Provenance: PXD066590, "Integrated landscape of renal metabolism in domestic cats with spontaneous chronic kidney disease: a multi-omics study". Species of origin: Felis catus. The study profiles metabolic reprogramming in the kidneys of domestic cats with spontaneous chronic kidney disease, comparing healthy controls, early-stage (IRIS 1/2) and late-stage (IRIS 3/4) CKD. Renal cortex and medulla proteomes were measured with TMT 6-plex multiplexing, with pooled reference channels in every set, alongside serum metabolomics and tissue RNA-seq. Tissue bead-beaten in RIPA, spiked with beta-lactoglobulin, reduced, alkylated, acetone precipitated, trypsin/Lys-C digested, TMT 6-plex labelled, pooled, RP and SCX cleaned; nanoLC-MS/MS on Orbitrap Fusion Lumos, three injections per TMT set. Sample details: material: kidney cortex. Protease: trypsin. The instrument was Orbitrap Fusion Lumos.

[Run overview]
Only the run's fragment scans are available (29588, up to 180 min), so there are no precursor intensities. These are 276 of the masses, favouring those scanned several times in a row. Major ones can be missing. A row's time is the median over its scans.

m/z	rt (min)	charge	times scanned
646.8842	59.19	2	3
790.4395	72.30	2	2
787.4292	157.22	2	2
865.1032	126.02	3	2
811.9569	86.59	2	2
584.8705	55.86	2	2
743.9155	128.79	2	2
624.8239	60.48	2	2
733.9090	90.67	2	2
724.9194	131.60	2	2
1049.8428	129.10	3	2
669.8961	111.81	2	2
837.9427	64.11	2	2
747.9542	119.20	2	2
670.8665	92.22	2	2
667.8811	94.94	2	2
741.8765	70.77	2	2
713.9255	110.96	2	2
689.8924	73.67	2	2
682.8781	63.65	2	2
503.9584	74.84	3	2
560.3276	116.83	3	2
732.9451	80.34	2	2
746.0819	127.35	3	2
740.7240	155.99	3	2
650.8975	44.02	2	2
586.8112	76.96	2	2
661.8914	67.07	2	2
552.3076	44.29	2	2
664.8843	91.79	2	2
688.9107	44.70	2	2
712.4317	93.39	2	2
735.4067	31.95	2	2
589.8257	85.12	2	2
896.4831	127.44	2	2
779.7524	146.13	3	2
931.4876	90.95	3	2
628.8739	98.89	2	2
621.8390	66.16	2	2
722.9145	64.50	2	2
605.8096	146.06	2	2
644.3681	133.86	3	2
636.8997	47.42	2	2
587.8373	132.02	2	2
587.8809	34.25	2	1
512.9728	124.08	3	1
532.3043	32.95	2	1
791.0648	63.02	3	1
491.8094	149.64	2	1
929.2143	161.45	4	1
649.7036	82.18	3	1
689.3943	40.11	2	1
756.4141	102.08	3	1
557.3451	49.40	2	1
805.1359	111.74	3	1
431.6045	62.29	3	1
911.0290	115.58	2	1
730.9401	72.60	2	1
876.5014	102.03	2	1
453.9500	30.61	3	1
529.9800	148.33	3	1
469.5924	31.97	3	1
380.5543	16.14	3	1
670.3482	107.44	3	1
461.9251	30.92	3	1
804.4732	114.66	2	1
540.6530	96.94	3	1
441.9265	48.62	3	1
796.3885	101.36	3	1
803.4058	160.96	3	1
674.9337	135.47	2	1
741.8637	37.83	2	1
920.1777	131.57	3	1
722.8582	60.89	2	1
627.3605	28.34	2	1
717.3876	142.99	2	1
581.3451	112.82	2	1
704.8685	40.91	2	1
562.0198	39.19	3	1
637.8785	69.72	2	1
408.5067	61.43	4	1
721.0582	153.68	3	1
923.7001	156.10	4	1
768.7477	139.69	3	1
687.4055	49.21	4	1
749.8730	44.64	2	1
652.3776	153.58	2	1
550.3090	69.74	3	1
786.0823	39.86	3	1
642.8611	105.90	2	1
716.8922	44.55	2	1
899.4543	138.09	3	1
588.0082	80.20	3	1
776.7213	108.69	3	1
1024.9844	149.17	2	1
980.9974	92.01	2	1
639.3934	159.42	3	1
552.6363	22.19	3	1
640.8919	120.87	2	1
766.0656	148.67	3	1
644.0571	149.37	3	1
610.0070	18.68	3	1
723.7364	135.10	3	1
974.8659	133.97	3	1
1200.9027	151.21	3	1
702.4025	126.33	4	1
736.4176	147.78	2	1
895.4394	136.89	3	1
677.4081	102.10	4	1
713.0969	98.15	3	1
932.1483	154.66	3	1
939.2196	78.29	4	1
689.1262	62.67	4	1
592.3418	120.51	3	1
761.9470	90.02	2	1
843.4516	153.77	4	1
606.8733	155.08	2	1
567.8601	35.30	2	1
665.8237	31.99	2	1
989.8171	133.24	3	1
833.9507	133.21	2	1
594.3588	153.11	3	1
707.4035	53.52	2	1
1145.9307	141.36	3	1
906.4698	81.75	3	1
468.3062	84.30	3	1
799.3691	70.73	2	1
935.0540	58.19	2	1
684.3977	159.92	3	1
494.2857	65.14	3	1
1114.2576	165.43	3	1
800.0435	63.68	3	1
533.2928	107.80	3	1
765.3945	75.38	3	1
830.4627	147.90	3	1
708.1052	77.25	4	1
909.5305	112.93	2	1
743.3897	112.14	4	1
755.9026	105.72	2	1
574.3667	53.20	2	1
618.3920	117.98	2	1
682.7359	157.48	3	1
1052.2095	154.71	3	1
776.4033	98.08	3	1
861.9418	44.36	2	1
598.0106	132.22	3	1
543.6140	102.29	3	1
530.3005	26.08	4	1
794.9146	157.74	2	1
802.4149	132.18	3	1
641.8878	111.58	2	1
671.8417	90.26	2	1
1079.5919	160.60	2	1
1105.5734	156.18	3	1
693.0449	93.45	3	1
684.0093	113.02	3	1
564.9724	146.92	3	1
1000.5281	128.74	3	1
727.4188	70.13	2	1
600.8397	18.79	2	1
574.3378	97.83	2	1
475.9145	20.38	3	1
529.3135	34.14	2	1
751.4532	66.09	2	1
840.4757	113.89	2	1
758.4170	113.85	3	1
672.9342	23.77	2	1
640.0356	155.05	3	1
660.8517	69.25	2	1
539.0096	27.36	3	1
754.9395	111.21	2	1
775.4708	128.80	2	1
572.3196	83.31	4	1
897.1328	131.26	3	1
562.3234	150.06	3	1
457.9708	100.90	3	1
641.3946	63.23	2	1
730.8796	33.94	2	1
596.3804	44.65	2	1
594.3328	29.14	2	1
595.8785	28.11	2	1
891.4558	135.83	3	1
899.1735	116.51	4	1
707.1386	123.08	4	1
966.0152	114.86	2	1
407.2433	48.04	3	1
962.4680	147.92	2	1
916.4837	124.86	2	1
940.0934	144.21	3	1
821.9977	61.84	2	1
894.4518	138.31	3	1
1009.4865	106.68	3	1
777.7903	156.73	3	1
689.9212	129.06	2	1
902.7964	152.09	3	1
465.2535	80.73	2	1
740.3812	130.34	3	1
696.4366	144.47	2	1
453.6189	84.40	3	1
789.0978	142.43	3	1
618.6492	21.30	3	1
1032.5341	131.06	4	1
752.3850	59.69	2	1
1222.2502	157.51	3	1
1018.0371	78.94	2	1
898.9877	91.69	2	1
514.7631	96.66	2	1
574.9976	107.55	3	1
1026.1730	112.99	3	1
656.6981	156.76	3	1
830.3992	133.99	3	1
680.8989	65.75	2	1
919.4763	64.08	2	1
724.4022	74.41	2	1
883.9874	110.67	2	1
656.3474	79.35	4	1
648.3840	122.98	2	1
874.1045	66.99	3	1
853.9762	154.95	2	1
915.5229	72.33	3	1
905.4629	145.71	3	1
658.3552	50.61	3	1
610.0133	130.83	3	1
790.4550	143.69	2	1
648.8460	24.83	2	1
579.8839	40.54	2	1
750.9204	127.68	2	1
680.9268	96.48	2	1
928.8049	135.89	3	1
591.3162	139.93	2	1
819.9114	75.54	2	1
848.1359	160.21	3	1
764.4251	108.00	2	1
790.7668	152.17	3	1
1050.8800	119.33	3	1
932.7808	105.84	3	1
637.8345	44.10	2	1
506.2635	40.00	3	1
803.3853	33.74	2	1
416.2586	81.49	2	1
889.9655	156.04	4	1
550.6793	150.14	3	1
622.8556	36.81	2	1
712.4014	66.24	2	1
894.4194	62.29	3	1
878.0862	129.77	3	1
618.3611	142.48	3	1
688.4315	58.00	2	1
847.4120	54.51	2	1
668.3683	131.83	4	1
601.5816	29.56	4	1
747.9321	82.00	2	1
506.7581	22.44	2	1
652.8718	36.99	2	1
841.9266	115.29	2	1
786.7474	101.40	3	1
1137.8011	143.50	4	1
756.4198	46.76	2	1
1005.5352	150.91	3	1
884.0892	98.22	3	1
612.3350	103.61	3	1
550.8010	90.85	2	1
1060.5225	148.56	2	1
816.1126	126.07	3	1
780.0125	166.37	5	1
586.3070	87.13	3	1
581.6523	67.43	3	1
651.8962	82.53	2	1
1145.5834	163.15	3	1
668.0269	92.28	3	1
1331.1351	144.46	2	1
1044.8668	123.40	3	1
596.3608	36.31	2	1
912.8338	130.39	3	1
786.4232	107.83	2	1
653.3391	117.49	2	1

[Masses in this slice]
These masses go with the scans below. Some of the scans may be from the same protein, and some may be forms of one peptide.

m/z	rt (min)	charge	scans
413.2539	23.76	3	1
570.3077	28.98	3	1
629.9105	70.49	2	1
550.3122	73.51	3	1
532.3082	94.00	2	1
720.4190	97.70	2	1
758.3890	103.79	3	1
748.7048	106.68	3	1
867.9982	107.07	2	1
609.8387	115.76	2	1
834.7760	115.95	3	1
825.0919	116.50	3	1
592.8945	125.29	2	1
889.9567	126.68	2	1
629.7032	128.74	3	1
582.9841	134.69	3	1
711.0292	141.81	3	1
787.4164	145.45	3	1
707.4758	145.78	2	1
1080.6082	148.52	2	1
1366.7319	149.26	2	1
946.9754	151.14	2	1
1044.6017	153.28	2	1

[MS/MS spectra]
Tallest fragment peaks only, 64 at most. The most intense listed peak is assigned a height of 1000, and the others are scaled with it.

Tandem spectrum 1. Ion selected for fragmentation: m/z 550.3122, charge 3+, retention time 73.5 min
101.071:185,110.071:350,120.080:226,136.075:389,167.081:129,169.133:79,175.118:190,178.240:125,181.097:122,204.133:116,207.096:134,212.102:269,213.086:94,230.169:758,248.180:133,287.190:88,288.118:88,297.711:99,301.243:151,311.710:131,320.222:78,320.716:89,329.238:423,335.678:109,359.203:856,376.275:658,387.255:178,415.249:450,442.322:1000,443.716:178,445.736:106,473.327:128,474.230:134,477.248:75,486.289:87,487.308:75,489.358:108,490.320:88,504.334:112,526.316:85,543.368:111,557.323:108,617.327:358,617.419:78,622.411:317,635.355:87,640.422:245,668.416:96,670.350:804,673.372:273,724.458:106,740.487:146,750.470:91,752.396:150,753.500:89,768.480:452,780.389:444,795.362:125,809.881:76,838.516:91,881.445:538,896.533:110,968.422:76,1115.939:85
Identified fragments: 175.118 y1 +R | 359.203 y3 +PS | 474.230 y4 +D | 670.350 y6 +PV | 335.678 y6(2+) | 881.445 y8 +PN | 329.238 b1 +[+229.1629]-V | 442.322 b2 +L | 640.422 b4 +PT | 768.480 b5 +Q | 622.411 b4-H2O | 750.470 b5-H2O | 301.243 a1 | 740.487 a5 | 101.071 imm(Q) | 230.169 intact tag
Sequence: [+229.1629]-VLPTQPNPVDPSR
Probability: 99%
Could also be: none in contention
Source protein: ER membrane protein complex subunit 1 (EMC1, A0ABI7ZPV3)

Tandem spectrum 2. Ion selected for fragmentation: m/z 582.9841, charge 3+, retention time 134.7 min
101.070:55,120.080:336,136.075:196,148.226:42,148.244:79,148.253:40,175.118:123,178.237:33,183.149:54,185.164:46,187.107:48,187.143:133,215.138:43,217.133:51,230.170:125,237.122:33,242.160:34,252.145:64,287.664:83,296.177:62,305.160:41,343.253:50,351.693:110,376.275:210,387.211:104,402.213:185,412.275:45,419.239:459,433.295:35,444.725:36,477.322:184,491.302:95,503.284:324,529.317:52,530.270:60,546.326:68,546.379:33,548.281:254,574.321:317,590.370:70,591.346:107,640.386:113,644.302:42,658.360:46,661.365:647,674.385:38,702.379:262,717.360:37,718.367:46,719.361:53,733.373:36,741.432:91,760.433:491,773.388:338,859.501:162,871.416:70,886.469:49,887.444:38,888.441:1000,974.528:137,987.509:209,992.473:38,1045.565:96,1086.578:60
Identified fragments: 175.118 y1 +R | 419.239 y3 +PF | 548.281 y4 +E | 661.365 y5 +L | 760.433 y6 +V | 859.501 y7 +V | 974.528 y8 +D | 1045.565 y9 +A | 343.253 b1 +[+229.1629]-L | 503.284 b2 +C[+57.0215] | 574.321 b3 +A | 702.379 b4 +Q | 888.441 b6 +AD | 987.509 b7 +V | 1086.578 b8 +V | 305.160 y2-NH3 | 402.213 y3-NH3 | 530.270 y4-H2O | 871.416 b6-NH3 | 546.326 a3 | 674.385 a4 | 101.070 imm(Q) | 120.080 imm(F) | 230.170 intact tag
Sequence: [+229.1629]-LC[+57.0215]AQADVVLEPFR
Probability: 99%
Could also be: none in contention
Source protein: Alpha-methylacyl-CoA racemase (SLC45A2, A0ABI7Y157)

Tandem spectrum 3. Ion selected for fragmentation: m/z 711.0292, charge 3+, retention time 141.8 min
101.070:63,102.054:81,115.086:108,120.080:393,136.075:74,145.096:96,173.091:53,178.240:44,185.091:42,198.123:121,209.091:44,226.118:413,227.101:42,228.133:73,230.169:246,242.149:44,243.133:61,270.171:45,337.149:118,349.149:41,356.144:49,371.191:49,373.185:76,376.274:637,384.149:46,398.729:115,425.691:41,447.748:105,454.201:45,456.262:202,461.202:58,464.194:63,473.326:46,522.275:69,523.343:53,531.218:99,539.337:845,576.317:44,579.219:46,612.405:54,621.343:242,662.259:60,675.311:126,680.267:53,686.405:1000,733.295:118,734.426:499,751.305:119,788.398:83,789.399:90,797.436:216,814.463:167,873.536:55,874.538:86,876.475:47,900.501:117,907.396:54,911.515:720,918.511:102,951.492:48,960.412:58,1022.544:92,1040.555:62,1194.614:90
Identified fragments: 376.274 y1 +K[+229.1629] | 539.337 y2 +Y | 270.171 y2(2+) | 686.405 y3 +F | 814.463 y4 +Q | 911.515 y5 +P | 456.262 y5(2+) | 1040.555 y6 +E | 173.091 b2 +TA | 680.267 b7 | 751.305 b8 +A | 907.396 b10 +VG | 797.436 y4-NH3 | 447.748 y5-NH3(2+) | 1022.544 y6-H2O | 384.149 b5-H2O | 531.218 b6-H2O | 662.259 b7-H2O | 733.295 b8-H2O | 960.412 b11-H2O | 145.096 a2 | 198.123 int. PQ-CO | 209.091 int. EP-H2O | 226.118 int. PQ | 227.101 int. EP | 228.133 int. AVG | 242.149 int. GAI | 243.133 int. IE | 371.191 int. GAIE | 373.185 int. PQF | 101.070 imm(Q) | 102.054 imm(E) | 120.080 imm(F) | 136.075 imm(Y) | 230.169 intact tag
Sequence: TADGGFMAVGAIEPQFYK[+229.1629]
Probability: 99%
Could also be: none in contention
Source protein: Alpha-methylacyl-CoA racemase (SLC45A2, A0ABI7Y157)

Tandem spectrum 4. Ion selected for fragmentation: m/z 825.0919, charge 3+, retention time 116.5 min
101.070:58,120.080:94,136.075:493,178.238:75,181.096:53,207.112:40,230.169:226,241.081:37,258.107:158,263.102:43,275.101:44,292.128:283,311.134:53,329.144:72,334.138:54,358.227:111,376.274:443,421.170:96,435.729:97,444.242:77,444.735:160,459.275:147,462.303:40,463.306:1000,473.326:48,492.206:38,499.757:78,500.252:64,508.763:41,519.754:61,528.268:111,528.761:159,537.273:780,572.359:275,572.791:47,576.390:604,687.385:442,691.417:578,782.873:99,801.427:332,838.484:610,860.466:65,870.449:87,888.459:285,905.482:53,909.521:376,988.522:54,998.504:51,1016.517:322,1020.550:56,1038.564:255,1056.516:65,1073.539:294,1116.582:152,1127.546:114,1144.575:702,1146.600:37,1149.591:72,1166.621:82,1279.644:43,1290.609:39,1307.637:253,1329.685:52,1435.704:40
Identified fragments: 376.274 y1 +K[+229.1629] | 463.306 y2 +S | 576.390 y3 +I | 691.417 y4 +D | 838.484 y5 +F | 909.521 y6 +A | 1038.564 y7 +E | 1166.621 y8 +Q | 1329.685 y9 +Y | 358.227 b1 +[+229.1629]-Q | 459.275 b2 +T | 572.359 b3 +I | 687.385 b4 +D | 801.427 b5 +N | 888.459 b6 +S | 1016.517 b7 +Q | 1073.539 b8 +G | 1144.575 b9 +A | 1307.637 b10 +Y | 1435.704 b11 +Q | 1020.550 y7-H2O | 1149.591 y8-NH3 | 870.449 b6-H2O | 998.504 b7-H2O | 1056.516 b8-NH3 | 1127.546 b9-NH3 | 1290.609 b10-NH3 | 860.466 a6 | 988.522 a7 | 1116.582 a9 | 1279.644 a10 | 258.107 int. QE | 263.102 int. FD | 292.128 int. YQ | 311.134 int. QEA-H2O | 329.144 int. QEA | 334.138 int. AFD | 421.170 int. YQE | 492.206 int. AYQE | 101.070 imm(Q) | 120.080 imm(F) | 136.075 imm(Y) | 230.169 intact tag
Sequence: [+229.1629]-QTIDNSQGAYQEAFDISK[+229.1629]
Probability: 99%
Could also be: none in contention
Source protein: 14-3-3 protein theta (YWHAB, A0ABI7VTP6)

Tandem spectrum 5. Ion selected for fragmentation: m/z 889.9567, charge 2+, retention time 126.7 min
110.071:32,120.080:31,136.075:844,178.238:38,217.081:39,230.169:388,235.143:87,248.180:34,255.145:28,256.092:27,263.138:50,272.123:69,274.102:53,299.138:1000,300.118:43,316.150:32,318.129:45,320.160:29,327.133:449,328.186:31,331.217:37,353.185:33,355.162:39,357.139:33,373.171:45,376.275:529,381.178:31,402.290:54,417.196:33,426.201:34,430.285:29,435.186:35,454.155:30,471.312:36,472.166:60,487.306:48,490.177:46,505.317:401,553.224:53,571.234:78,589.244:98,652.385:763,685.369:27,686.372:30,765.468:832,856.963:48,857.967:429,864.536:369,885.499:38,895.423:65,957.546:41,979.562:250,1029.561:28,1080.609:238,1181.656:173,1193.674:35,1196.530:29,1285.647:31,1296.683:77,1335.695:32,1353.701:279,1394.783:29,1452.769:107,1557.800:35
Identified fragments: 376.275 y1 +K[+229.1629] | 505.317 y2 +E | 652.385 y3 +F | 765.468 y4 +L | 864.536 y5 +V | 979.562 y6 +D | 1080.609 y7 +T | 1181.656 y8 +T | 1296.683 y9 +D | 1353.701 y10 +G | 1452.769 y11 +V | 327.133 b2 +YY | 426.201 b3 +V | 487.306 y2-H2O | 1335.695 y10-H2O | 299.138 a2 | 217.081 int. DT | 235.143 int. YV-CO | 256.092 int. GDT-H2O | 263.138 int. YV | 272.123 int. VGD | 274.102 int. GDT | 300.118 int. DTT-H2O | 316.150 int. TDV | 318.129 int. DTT | 320.160 int. YVG | 328.186 int. DVL | 373.171 int. VGDT | 417.196 int. TTDV | 435.186 int. YVGD | 120.080 imm(F) | 136.075 imm(Y) | 230.169 intact tag
Sequence: YYVGDTTDVLFEK[+229.1629]
Probability: 99%
Could also be: none in contention
Source protein: 3-hydroxyanthranilate 3,4-dioxygenase (HAAO, A0ABI7XLV2)

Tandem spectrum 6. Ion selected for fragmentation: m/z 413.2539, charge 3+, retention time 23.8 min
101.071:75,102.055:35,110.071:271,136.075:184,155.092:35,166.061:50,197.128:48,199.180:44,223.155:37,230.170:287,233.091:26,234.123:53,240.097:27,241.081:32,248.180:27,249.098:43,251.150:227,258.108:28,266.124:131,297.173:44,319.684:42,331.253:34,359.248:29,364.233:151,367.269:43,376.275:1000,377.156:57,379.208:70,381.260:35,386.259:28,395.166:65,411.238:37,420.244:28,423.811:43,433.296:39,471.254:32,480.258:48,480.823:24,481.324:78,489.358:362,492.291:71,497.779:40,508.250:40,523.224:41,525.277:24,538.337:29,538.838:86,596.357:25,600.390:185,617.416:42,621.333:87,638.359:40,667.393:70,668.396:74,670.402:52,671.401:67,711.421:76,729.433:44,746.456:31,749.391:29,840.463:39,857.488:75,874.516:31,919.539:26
Identified fragments: 376.275 y1 +K[+229.1629] | 489.358 y2 +L | 617.416 y3 +Q | 746.456 y4 +E | 874.516 y5 +Q | 364.233 b3 +LLH | 492.291 b4 +Q | 621.333 b5 +E | 749.391 b6 +Q | 359.248 y1-NH3 | 600.390 y3-NH3 | 729.433 y4-NH3 | 857.488 y5-NH3 | 497.779 y6-NH3(2+) | 199.180 a2 | 223.155 int. LH-CO | 240.097 int. QE-H2O | 251.150 int. LH | 258.108 int. QE | 266.124 int. HQ | 377.156 int. HQE-H2O | 379.208 int. LHQ | 395.166 int. HQE | 508.250 int. LHQE | 523.224 int. HQEQ | 101.071 imm(Q) | 102.055 imm(E) | 110.071 imm(H) | 230.170 intact tag
Sequence: LLHQEQLK[+229.1629]
Probability: 90%
Could also be: LHLQEQLK[+229.1629] - 5%
The order of two neighbouring residues is in doubt.
Source protein: 3-hydroxyanthranilate 3,4-dioxygenase (HAAO, A0ABI7XLV2)

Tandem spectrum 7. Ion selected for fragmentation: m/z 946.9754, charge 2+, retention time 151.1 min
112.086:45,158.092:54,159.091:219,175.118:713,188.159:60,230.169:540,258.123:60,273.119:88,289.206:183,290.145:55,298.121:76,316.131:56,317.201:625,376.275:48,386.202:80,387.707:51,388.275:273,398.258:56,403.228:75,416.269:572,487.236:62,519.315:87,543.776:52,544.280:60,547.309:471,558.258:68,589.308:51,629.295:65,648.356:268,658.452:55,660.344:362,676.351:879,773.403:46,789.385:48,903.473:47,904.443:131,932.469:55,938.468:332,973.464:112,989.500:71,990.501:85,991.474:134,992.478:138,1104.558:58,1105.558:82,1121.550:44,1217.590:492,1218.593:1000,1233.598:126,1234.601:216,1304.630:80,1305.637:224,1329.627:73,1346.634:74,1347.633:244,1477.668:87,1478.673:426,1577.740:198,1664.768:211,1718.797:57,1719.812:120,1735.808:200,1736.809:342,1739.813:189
Identified fragments: 175.118 y1 +R | 290.145 y2 +D | 403.228 y3 +L | 589.308 y4 +W | 660.344 y5 +A | 789.385 y6 +E | 989.500 y8 +SL | 1217.590 y10 +PM | 1346.634 y11 +E | 1477.668 y12 +M | 317.201 b1 +[+229.1629]-S | 416.269 b2 +V | 547.309 b3 +M | 676.351 b4 +E | 773.403 b5 +P | 904.443 b6 +M | 991.474 b7 +S | 1104.558 b8 +L | 1233.598 b9 +E | 1304.630 b10 +A | 158.092 y1-NH3 | 273.119 y2-NH3 | 386.202 y3-NH3 | 398.258 b2-H2O | 973.464 b7-H2O | 289.206 a1 | 388.275 a2 | 519.315 a3 | 648.356 a4 | 258.123 int. AW | 298.121 int. PMS-H2O | 316.131 int. PMS | 558.258 int. PMSLE | 629.295 int. PMSLEA | 112.086 imm(R-NH3) | 159.091 imm(W) | 230.169 intact tag | 990.501 y8 iso1 | 992.478 b7 iso1
Sequence: [+229.1629]-SVMEPMSLEAWLDR
Probability: 99%
Could also be: none in contention
Source protein: 3-hydroxyanthranilate 3,4-dioxygenase (HAAO, A0ABI7XLV2)

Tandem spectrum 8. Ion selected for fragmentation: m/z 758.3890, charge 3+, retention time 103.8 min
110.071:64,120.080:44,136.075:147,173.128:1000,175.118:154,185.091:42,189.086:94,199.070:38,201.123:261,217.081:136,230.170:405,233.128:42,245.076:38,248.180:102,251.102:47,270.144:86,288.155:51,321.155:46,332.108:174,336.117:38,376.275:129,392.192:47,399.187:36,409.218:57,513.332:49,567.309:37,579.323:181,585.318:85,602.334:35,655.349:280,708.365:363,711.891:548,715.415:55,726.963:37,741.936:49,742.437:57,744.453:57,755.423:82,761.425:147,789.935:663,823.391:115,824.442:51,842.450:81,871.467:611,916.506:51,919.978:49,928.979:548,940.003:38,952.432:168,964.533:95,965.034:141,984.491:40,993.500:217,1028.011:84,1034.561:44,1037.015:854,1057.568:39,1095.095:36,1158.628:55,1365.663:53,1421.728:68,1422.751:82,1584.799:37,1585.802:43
Identified fragments: 175.118 y1 +R | 409.218 y3 +AY | 579.323 y5 +GI | 708.365 y6 +E | 823.391 y7 +D | 952.432 y8 +E | 655.349 y9(2+) +K[+229.1629] | 711.891 y10(2+) +L | 761.425 y11(2+) +V | 789.935 y12(2+) +G | 871.467 y13(2+) +Y | 928.979 y14(2+) +D | 993.500 y15(2+) +E | 1037.015 y16(2+) +S | 201.123 b2 +SL | 288.155 b3 +S | 321.155 y2-NH3 | 392.192 y3-NH3 | 919.978 y14-H2O(2+) | 984.491 y15-H2O(2+) | 1028.011 y16-H2O(2+) | 270.144 b3-H2O | 399.187 b4-H2O | 173.128 a2 | 189.086 int. SE-CO | 199.070 int. SE-H2O | 217.081 int. SE | 245.076 int. ED | 332.108 int. SED | 336.117 int. DYG | 602.334 int. K[+229.1629]ED | 715.415 int. LK[+229.1629]ED | 136.075 imm(Y) | 230.170 intact tag
Sequence: SLSEDYGVLK[+229.1629]EDEGIAYR
Probability: 99%
Could also be: none in contention
Source protein: Peroxiredoxin-2 (PRDX2, A0ABI8ARQ5)

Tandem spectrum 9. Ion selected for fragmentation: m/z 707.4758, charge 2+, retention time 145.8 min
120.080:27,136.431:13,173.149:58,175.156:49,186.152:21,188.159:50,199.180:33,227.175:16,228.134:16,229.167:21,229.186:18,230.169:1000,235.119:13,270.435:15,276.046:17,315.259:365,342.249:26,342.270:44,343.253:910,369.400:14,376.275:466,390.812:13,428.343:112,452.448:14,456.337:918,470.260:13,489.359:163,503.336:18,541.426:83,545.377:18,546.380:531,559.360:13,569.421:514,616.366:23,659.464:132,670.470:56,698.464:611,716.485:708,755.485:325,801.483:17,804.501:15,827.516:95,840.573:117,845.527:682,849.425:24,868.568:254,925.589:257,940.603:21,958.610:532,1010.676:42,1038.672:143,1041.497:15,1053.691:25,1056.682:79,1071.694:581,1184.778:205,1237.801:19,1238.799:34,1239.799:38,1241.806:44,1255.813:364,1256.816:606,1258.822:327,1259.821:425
Identified fragments: 376.275 y1 +K[+229.1629] | 489.359 y2 +L | 546.380 y3 +G | 659.464 y4 +L | 716.485 y5 +G | 845.527 y6 +E | 958.610 y7 +I | 1071.694 y8 +L | 343.253 b1 +[+229.1629]-L | 456.337 b2 +L | 569.421 b3 +I | 698.464 b4 +E | 755.485 b5 +G | 868.568 b6 +L | 925.589 b7 +G | 1038.672 b8 +L | 827.516 y6-H2O | 940.603 y7-H2O | 1053.691 y8-H2O | 315.259 a1 | 428.343 a2 | 541.426 a3 | 670.470 a4 | 840.573 a6 | 1010.676 a8 | 199.180 int. LI-CO | 227.175 int. LI | 228.134 int. GLG | 230.169 intact tag
Sequence: [+229.1629]-LLIEGLGLK[+229.1629]
Probability: 99%
Could also be: none in contention
Source protein: Alpha-methylacyl-CoA racemase (SLC45A2, A0ABI7Y157)

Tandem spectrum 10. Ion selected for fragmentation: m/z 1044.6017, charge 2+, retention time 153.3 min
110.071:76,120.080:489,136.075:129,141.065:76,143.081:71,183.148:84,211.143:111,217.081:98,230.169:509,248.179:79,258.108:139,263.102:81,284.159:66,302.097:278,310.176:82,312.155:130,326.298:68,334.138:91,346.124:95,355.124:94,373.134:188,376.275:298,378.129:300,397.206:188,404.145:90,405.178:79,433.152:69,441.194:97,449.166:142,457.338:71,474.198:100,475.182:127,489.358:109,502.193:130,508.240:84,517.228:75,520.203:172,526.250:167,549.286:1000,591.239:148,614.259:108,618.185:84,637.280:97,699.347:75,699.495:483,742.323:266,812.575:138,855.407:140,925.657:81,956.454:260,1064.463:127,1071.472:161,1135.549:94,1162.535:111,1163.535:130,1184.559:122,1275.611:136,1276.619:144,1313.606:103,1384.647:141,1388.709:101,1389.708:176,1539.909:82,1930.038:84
Identified fragments: no assignments
Sequence: none found

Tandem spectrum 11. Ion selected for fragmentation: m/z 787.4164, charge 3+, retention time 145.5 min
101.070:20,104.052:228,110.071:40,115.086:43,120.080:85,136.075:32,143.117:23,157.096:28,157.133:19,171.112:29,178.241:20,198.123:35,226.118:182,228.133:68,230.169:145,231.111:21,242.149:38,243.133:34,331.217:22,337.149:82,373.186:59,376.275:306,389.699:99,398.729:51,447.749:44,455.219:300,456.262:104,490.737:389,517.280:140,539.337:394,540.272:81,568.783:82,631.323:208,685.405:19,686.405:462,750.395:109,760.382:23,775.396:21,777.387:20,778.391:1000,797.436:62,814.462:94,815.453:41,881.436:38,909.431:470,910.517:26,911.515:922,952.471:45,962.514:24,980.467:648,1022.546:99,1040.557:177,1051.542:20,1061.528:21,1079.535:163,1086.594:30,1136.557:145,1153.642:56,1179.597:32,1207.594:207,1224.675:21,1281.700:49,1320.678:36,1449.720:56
Compared with scan 3, this peptide measures about 229.16 Da heavier. The peaks in common include that scan's y1, y2, y3, y4, y5, y5(2+) and y6. Shifted by that mass: scan 3's b7 to 909.431, b8 to 980.467, b10 to 1136.557.
Identified fragments: 376.275 y1 +K[+229.1629] | 539.337 y2 +Y | 686.405 y3 +F | 814.462 y4 +Q | 911.515 y5 +P | 456.262 y5(2+) | 1040.557 y6 +E | 1153.642 y7 +I | 1224.675 y8 +A | 1281.700 y9 +G | 331.217 b1 +[+229.1629]-T | 517.280 b3 +AD | 631.323 b5 +GG | 778.391 b6 +F | 909.431 b7 +M | 980.467 b8 +A | 1079.535 b9 +V | 1136.557 b10 +G | 1207.594 b11 +A | 1320.678 b12 +I | 1449.720 b13 +E | 797.436 y4-NH3 | 447.749 y5-NH3(2+) | 1022.546 y6-H2O | 760.382 b6-H2O | 1061.528 b9-H2O | 750.395 a6 | 881.436 a7 | 952.471 a8 | 1051.542 a9 | 1179.597 a11 | 143.117 int. AV-CO | 157.096 int. VG | 171.112 int. AV | 198.123 int. PQ-CO | 226.118 int. PQ | 228.133 int. AVG | 242.149 int. GAI | 243.133 int. IE | 373.186 int. PQF | 101.070 imm(Q) | 104.052 imm(M) | 120.080 imm(F) | 136.075 imm(Y) | 230.169 intact tag
Sequence: [+229.1629]-TADGGFMAVGAIEPQFYK[+229.1629]
Probability: 99%
Could also be: none in contention
Source protein: Alpha-methylacyl-CoA racemase (SLC45A2, A0ABI7Y157)

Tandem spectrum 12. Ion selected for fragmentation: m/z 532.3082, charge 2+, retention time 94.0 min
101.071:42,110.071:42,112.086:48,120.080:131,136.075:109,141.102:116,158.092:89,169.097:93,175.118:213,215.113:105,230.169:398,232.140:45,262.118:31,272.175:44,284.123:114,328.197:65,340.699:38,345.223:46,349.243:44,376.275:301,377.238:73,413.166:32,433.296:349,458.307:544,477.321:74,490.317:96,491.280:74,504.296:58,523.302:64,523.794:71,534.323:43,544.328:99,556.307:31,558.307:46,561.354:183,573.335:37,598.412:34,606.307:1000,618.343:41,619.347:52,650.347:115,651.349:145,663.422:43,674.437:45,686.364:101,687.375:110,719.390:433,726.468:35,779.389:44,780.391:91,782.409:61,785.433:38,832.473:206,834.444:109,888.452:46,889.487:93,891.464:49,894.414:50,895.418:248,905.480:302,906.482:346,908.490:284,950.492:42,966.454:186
Identified fragments: no assignments
Sequence: unidentified

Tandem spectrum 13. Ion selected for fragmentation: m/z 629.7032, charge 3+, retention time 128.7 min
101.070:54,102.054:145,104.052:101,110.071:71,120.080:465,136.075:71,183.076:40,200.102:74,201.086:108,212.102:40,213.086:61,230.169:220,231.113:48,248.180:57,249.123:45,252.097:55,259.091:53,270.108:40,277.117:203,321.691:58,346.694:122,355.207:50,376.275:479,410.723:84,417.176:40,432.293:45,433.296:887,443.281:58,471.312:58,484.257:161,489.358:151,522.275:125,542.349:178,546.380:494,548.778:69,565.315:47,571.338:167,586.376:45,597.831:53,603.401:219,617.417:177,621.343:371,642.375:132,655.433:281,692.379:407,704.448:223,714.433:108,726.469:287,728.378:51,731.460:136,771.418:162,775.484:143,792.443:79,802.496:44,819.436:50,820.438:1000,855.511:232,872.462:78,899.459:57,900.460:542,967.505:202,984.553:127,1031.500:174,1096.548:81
Identified fragments: 376.275 y1 +K[+229.1629] | 489.358 y2 +L | 603.401 y3 +N | 731.460 y4 +Q | 802.496 y5 +A | 471.312 b2 +[+229.1629]-IQ | 542.349 b3 +A | 655.433 b4 +L | 726.469 b5 +A | 855.511 b6 +E | 984.553 b7 +E | 586.376 y3-NH3 | 714.433 y4-NH3 | 101.070 imm(Q) | 102.054 imm(E) | 230.169 intact tag
Sequence: [+229.1629]-IQALAEETAQNLK[+229.1629]
Probability: 99%
Could also be: none in contention
Source protein: Exocyst complex component 8 (EXOC8, A0ABI7XLJ6)

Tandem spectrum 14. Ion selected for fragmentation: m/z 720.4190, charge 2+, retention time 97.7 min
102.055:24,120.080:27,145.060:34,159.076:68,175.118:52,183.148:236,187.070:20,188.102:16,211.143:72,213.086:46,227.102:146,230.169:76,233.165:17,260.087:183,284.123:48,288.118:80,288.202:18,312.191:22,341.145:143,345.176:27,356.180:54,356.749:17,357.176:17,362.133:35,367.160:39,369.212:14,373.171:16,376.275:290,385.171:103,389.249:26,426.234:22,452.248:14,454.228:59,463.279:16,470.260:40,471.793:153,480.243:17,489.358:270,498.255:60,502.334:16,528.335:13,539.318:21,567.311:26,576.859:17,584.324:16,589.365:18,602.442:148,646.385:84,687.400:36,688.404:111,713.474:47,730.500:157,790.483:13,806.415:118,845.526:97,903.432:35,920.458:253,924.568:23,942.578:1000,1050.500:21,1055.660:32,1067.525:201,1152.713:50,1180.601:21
Identified fragments: 376.275 y1 +K[+229.1629] | 489.358 y2 +L | 602.442 y3 +L | 730.500 y4 +Q | 845.526 y5 +D | 942.578 y6 +P | 471.793 y6(2+) | 1055.660 y7 +I | 528.335 y7(2+) | 1152.713 y8 +P | 576.859 y8(2+) | 159.076 b2 +TG | 288.118 b3 +E | 385.171 b4 +P | 498.255 b5 +I | 713.474 y4-NH3 | 924.568 y6-H2O | 463.279 y6-NH3(2+) | 367.160 b4-H2O | 480.243 b5-H2O | 357.176 a4 | 470.260 a5 | 183.148 int. PI-CO | 187.070 int. GE | 211.143 int. PI | 213.086 int. PD | 227.102 int. EP | 284.123 int. GEP | 341.145 int. PDQ | 454.228 int. IPDQ | 567.311 int. PDQLL | 102.055 imm(E) | 230.169 intact tag
Sequence: TGEPIPDQLLK[+229.1629]
Probability: 99%
Could also be: none in contention
Source protein: 3-hydroxyanthranilate 3,4-dioxygenase (HAAO, A0ABI7XLV2)

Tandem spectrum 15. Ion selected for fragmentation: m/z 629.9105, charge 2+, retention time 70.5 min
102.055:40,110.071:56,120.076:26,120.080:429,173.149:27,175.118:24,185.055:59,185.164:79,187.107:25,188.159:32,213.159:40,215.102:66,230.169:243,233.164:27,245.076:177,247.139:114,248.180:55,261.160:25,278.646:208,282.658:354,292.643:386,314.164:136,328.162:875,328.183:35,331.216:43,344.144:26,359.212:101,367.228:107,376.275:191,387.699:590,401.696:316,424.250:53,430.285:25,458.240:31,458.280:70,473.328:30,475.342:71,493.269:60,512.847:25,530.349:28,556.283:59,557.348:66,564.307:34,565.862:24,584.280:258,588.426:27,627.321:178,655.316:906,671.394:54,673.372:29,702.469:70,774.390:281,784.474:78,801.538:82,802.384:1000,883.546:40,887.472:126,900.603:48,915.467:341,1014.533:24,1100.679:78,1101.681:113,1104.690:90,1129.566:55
Identified fragments: 376.275 y1 +K[+229.1629] | 475.342 y2 +V | 588.426 y3 +I | 702.469 y4 +N | 801.538 y5 +V | 900.603 y6 +V | 359.212 b1 +[+229.1629]-E | 458.280 b2 +V | 557.348 b3 +V | 671.394 b4 +N | 784.474 b5 +I | 883.546 b6 +V | 331.216 a1 | 430.285 a2 | 102.055 imm(E) | 230.169 intact tag
Sequence: [+229.1629]-EVVNIVK[+229.1629]
Probability: 90%
Could also be: none in contention
Source protein: VWFA domain-containing protein (VWA8, A0ABI7Y807)

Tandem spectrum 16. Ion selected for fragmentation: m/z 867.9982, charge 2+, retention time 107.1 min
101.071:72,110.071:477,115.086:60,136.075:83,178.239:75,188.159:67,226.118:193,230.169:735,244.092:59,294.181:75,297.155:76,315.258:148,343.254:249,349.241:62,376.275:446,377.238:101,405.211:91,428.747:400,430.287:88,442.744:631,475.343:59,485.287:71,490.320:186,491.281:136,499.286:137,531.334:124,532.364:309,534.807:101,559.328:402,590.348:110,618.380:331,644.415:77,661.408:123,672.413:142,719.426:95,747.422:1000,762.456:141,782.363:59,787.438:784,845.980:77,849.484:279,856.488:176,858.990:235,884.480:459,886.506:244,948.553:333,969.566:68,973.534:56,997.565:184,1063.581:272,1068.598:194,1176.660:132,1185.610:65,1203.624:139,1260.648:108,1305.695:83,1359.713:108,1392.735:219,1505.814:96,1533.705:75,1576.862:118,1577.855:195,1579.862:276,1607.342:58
Identified fragments: 376.275 y1 +K[+229.1629] | 475.343 y2 +V | 532.364 y3 +G | 661.408 y4 +E | 762.456 y5 +T | 849.484 y6 +S | 948.553 y7 +V | 1063.581 y8 +D | 1176.660 y9 +I | 1305.695 y10 +E | 1392.735 y11 +S | 343.254 b1 +[+229.1629]-L | 430.287 b2 +S | 559.328 b3 +E | 672.413 b4 +I | 787.438 b5 +D | 886.506 b6 +V | 973.534 b7 +S | 1203.624 b9 +TE | 1260.648 b10 +G | 1359.713 b11 +V | 1185.610 b9-H2O | 315.258 a1 | 531.334 a3 | 644.415 a4 | 858.990 parent-H2O(2+) | 230.169 intact tag
Sequence: [+229.1629]-LSEIDVSTEGVK[+229.1629]
Probability: 99%
Could also be: none in contention
Source protein: EF-hand domain-containing protein (EFHD2, A0ABI8AK86)

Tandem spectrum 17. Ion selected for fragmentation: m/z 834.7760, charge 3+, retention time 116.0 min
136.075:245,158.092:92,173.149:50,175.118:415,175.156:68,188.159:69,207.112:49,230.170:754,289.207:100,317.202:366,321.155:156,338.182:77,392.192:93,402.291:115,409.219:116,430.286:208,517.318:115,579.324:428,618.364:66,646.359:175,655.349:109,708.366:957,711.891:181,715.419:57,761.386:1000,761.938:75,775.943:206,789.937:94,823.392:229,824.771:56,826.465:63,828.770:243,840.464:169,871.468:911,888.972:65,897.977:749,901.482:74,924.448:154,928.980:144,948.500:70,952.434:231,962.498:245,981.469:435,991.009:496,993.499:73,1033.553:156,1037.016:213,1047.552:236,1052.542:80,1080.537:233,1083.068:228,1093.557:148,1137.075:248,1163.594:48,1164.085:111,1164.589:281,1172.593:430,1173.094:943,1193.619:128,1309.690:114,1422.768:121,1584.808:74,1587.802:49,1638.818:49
Compared with scan 8, this peptide measures about 229.16 Da heavier. Recurring here: that scan's y8, y9(2+), y10(2+), y12(2+), y13(2+), y14(2+), y15(2+) and y16(2+). Moved by the same mass: scan 8's b2 to 430.286, b3 to 517.318.
Identified fragments: 175.118 y1 +R | 338.182 y2 +Y | 409.219 y3 +A | 579.324 y5 +GI | 708.366 y6 +E | 823.392 y7 +D | 952.434 y8 +E | 1309.690 y9 +K[+229.1629] | 655.349 y9(2+) | 1422.768 y10 +L | 711.891 y10(2+) | 789.937 y12(2+) +GV | 871.468 y13(2+) +Y | 928.980 y14(2+) +D | 993.499 y15(2+) +E | 1037.016 y16(2+) +S | 1093.557 y17(2+) +L | 317.202 b1 +[+229.1629]-S | 430.286 b2 +L | 517.318 b3 +S | 646.359 b4 +E | 761.386 b5 +D | 924.448 b6 +Y | 981.469 b7 +G | 1080.537 b8 +V | 1193.619 b9 +L | 775.943 b10(2+) +K[+229.1629] | 840.464 b11(2+) +E | 897.977 b12(2+) +D | 962.498 b13(2+) +E | 991.009 b14(2+) +G | 1047.552 b15(2+) +I | 1083.068 b16(2+) +A | 158.092 y1-NH3 | 321.155 y2-NH3 | 392.192 y3-NH3 | 888.972 b12-H2O(2+) | 289.207 a1 | 402.291 a2 | 618.364 a4 | 1052.542 a8 | 828.770 parent-H2O(3+) | 715.419 int. LK[+229.1629]ED | 136.075 imm(Y) | 230.170 intact tag
Sequence: [+229.1629]-SLSEDYGVLK[+229.1629]EDEGIAYR
Probability: 99%
Could also be: none in contention
Source protein: Peroxiredoxin-2 (PRDX2, A0ABI8ARQ5)

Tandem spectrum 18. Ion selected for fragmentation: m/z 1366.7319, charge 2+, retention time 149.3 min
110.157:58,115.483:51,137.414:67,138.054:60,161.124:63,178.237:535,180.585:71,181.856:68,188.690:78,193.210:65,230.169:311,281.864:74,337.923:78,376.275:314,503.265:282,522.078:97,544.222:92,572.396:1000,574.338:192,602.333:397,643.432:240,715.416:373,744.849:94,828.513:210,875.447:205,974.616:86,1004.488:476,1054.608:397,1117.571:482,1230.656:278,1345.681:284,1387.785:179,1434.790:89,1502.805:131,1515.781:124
Identified fragments: 376.275 y1 +K[+229.1629] | 572.396 y3 +PV | 643.432 y4 +A | 828.513 y6 +GQ | 1054.608 y8 +PE | 1387.785 y11 +GLY | 1502.805 y12 +N[+0.9840] | 503.265 b3 +[+229.1629]-DGT | 602.333 b4 +V | 715.416 b5 +L | 875.447 b6 +C[+57.0215] | 1004.488 b7 +E | 1117.571 b8 +L | 1230.656 b9 +I | 1345.681 b10 +N[+0.9840] | 1515.781 b12 +GL | 574.338 a4 | 230.169 intact tag
Sequence: [+229.1629]-DGTVLC[+57.0215]ELIN[+0.9840]GLYPEGQAPVK[+229.1629]
Probability: 99%
Could also be: none in contention
Source protein: Transgelin (TAGLN2, A0ABI7XMM5)

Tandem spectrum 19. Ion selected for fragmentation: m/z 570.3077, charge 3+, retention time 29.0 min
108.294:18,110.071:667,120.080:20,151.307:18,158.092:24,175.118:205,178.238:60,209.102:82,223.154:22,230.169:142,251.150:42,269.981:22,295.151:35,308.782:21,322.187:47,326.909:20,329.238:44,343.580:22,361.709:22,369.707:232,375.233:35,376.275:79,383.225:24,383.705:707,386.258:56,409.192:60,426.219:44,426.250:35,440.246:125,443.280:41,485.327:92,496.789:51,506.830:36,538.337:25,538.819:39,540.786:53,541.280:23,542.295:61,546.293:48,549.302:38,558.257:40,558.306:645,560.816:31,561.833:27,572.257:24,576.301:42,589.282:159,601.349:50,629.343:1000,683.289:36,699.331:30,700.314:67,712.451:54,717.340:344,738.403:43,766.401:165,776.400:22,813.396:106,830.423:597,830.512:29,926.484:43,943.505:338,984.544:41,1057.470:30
Identified fragments: 175.118 y1 +R | 426.219 y3 +NH | 589.282 y4 +Y | 717.340 y5 +Q | 830.423 y6 +L | 943.505 y7 +L | 540.786 y8(2+) +H | 576.301 y9(2+) +A | 329.238 b1 +[+229.1629]-V | 443.280 b2 +N | 558.306 b3 +D | 629.343 b4 +A | 766.401 b5 +H | 383.705 b5(2+) | 440.246 b6(2+) +L | 496.789 b7(2+) +L | 560.816 b8(2+) +Q | 158.092 y1-NH3 | 409.192 y3-NH3 | 572.257 y4-NH3 | 700.314 y5-NH3 | 813.396 y6-NH3 | 926.484 y7-NH3 | 426.250 b2-NH3 | 541.280 b3-NH3 | 601.349 a4 | 738.403 a5 | 209.102 int. AH | 223.154 int. HL-CO | 251.150 int. HL | 322.187 int. AHL | 110.071 imm(H) | 230.169 intact tag
Sequence: [+229.1629]-VNDAHLLQYNHR
Probability: 99%
Could also be: none in contention
Source protein: Galectin (LGALS3, A0ABI7Z349)

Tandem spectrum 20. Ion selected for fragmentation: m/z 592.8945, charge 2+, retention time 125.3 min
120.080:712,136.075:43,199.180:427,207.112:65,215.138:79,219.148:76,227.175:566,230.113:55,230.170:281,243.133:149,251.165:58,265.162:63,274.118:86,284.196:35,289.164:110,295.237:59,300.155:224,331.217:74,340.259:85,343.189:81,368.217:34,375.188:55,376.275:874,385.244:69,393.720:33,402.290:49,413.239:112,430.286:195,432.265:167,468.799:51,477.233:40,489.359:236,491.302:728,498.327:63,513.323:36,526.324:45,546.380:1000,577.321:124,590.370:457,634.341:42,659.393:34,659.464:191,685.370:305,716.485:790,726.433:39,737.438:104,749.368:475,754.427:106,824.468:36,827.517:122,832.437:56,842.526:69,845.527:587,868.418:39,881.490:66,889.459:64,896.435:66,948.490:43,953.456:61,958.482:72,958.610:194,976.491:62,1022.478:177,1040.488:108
Relative to scan 9, the neutral mass is about 229.16 Da lighter. The peaks in common include scan 9's y1, y2, y3, y4, y5, y6 and y7. Moved by the same mass: that scan's b2 to 227.175, b3 to 340.259, b5 to 526.324.
Identified fragments: 376.275 y1 +K[+229.1629] | 489.359 y2 +L | 546.380 y3 +G | 659.464 y4 +L | 716.485 y5 +G | 845.527 y6 +E | 958.610 y7 +I | 227.175 b2 +LL | 340.259 b3 +I | 526.324 b5 +EG | 827.517 y6-H2O | 199.180 a2 | 498.327 a5 | 215.138 int. IE-CO | 243.133 int. IE | 284.196 int. LGL | 300.155 int. IEG | 413.239 int. LIEG | 230.170 intact tag
Sequence: LLIEGLGLK[+229.1629]
Probability: 99%
Could also be: none in contention
Source protein: Alpha-methylacyl-CoA racemase (SLC45A2, A0ABI7Y157)

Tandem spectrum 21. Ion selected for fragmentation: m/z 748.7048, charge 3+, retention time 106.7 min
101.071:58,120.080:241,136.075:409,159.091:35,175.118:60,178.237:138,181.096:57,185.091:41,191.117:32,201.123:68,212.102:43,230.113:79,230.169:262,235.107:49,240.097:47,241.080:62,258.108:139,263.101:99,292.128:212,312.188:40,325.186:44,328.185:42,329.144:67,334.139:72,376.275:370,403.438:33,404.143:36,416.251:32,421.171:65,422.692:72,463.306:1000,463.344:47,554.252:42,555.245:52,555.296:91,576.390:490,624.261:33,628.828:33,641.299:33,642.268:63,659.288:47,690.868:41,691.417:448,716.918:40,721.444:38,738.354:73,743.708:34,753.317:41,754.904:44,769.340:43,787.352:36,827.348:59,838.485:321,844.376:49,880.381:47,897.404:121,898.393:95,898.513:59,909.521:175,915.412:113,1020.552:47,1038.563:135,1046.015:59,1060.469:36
Relative to scan 4, the neutral mass is about 229.16 Da lighter. Recurring here: that scan's y1, y2, y3, y4, y5, y6 and y7. Moved by the same mass: that scan's b2 to 230.113, b7 to 787.352, b8 to 844.376, b9 to 915.412.
Identified fragments: 376.275 y1 +K[+229.1629] | 463.306 y2 +S | 576.390 y3 +I | 691.417 y4 +D | 838.485 y5 +F | 909.521 y6 +A | 1038.563 y7 +E | 230.113 b2 +QT | 787.352 b7 | 844.376 b8 +G | 915.412 b9 +A | 1020.552 y7-H2O | 212.102 b2-H2O | 325.186 b3-H2O | 554.252 b5-H2O | 555.245 b5-NH3 | 642.268 b6-NH3 | 769.340 b7-H2O | 827.348 b8-NH3 | 897.404 b9-H2O | 898.393 b9-NH3 | 1060.469 b10-H2O | 101.071 a1 | 201.123 int. IS | 235.107 int. AY | 240.097 int. QE-H2O | 258.108 int. QE | 263.101 int. FD | 292.128 int. YQ | 329.144 int. QEA | 334.139 int. AFD | 421.171 int. YQE | 120.080 imm(F) | 136.075 imm(Y) | 230.169 intact tag
Sequence: QTIDNSQGAYQEAFDISK[+229.1629]
Probability: 99%
Could also be: none in contention
Source protein: 14-3-3 protein theta (YWHAB, A0ABI7VTP6)

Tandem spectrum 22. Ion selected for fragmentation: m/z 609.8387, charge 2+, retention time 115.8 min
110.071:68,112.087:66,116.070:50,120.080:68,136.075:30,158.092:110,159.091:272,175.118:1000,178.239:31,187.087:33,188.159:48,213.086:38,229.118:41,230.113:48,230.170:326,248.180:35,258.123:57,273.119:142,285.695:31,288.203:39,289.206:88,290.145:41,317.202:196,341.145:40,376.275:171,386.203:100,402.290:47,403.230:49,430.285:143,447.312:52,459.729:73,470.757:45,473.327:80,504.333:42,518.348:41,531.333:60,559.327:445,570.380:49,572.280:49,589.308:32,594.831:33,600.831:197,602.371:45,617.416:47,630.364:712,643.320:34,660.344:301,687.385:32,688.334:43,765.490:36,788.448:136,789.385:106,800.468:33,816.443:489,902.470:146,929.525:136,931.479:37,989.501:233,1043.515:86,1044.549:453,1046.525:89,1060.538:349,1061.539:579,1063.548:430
Relative to scan 7, the neutral mass is about 674.27 Da lighter. Shared peaks include that scan's b1, y1, y2, y3, y4, y5 and y6. Moved by the same mass: that scan's b8 to 430.285 (b2 here), b9 to 559.327 (b3 here), b10 to 630.364 (b4 here).
Identified fragments: 175.118 y1 +R | 290.145 y2 +D | 403.230 y3 +L | 589.308 y4 +W | 660.344 y5 +A | 789.385 y6 +E | 902.470 y7 +L | 317.202 b1 +[+229.1629]-S | 430.285 b2 +L | 559.327 b3 +E | 630.364 b4 +A | 816.443 b5 +W | 929.525 b6 +L | 1044.549 b7 +D | 158.092 y1-NH3 | 273.119 y2-NH3 | 386.203 y3-NH3 | 572.280 y4-NH3 | 643.320 y5-NH3 | 289.206 a1 | 402.290 a2 | 531.333 a3 | 602.371 a4 | 788.448 a5 | 600.831 parent-H2O(2+) | 229.118 int. LD | 258.123 int. AW | 112.087 imm(R-NH3) | 159.091 imm(W) | 230.170 intact tag
Sequence: [+229.1629]-SLEAWLDR
Probability: 99%
Could also be: none in contention
Source protein: 3-hydroxyanthranilate 3,4-dioxygenase (HAAO, A0ABI7XLV2)

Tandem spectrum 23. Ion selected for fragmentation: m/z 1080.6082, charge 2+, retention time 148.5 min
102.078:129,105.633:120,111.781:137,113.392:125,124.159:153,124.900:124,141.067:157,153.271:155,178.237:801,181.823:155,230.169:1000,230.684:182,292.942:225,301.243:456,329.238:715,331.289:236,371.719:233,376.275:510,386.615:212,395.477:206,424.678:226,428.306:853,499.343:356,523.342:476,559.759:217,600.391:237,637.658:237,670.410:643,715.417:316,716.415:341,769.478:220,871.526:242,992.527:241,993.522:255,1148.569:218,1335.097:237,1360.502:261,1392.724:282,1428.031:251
Identified fragments: 376.275 y1 +K[+229.1629] | 523.342 y2 +F | 670.410 y3 +F | 769.478 y4 +V | 329.238 b1 +[+229.1629]-V | 428.306 b2 +V | 499.343 b3 +A | 600.391 b4 +T | 715.417 b5 +D | 992.527 b7 +YN | 301.243 a1 | 230.169 intact tag | 993.522 b7 iso1
Sequence: [+229.1629]-VVATDYNQVATVFFK[+229.1629]
Probability: 99%
Could also be: none in contention
Source protein: Lipocalin/cytosolic fatty-acid binding domain-containing protein (A0ABI7YJ76)

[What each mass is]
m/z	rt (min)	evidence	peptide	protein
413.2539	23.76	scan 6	LLHQEQLK[+229.1629]	HAAO
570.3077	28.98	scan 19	[+229.1629]-VNDAHLLQYNHR	LGALS3
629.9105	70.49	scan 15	[+229.1629]-EVVNIVK[+229.1629]	VWA8
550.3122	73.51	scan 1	[+229.1629]-VLPTQPNPVDPSR	EMC1
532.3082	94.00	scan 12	unlabelled	-
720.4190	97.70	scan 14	TGEPIPDQLLK[+229.1629]	HAAO
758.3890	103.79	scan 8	SLSEDYGVLK[+229.1629]EDEGIAYR	PRDX2
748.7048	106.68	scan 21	QTIDNSQGAYQEAFDISK[+229.1629]	YWHAB
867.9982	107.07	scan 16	[+229.1629]-LSEIDVSTEGVK[+229.1629]	EFHD2
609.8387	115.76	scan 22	[+229.1629]-SLEAWLDR	HAAO
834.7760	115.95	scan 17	[+229.1629]-SLSEDYGVLK[+229.1629]EDEGIAYR	PRDX2
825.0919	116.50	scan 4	[+229.1629]-QTIDNSQGAYQEAFDISK[+229.1629]	YWHAB
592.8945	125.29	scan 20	LLIEGLGLK[+229.1629]	SLC45A2
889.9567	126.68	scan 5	YYVGDTTDVLFEK[+229.1629]	HAAO
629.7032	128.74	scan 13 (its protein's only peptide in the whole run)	[+229.1629]-IQALAEETAQNLK[+229.1629]	EXOC8 (rests on one peptide)
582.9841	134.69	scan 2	[+229.1629]-LC[+57.0215]AQADVVLEPFR	SLC45A2
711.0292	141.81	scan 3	TADGGFMAVGAIEPQFYK[+229.1629]	SLC45A2
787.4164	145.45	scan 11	[+229.1629]-TADGGFMAVGAIEPQFYK[+229.1629]	SLC45A2
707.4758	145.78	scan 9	[+229.1629]-LLIEGLGLK[+229.1629]	SLC45A2
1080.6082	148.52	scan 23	[+229.1629]-VVATDYNQVATVFFK[+229.1629]	Lipocalin/cytosolic fatty-acid binding domain-containing protein (A0ABI7YJ76)
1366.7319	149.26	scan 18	[+229.1629]-DGTVLC[+57.0215]ELIN[+0.9840]GLYPEGQAPVK[+229.1629]	TAGLN2
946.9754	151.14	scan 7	[+229.1629]-SVMEPMSLEAWLDR	HAAO
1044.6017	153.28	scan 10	unlabelled	-

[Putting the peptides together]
- Scans 2, 3, 9, 11 and 20: 3 peptides of Alpha-methylacyl-CoA racemase (SLC45A2, A0ABI7Y157). These scans cover residues 69-81 and 225-251 of its 362 residues.
- Scans 5, 6, 7, 14 and 22: 5 peptides of 3-hydroxyanthranilate 3,4-dioxygenase (HAAO, A0ABI7XLV2). These scans cover residues 26-33, 118-130, 156-166 and 176-189 of its 261 residues.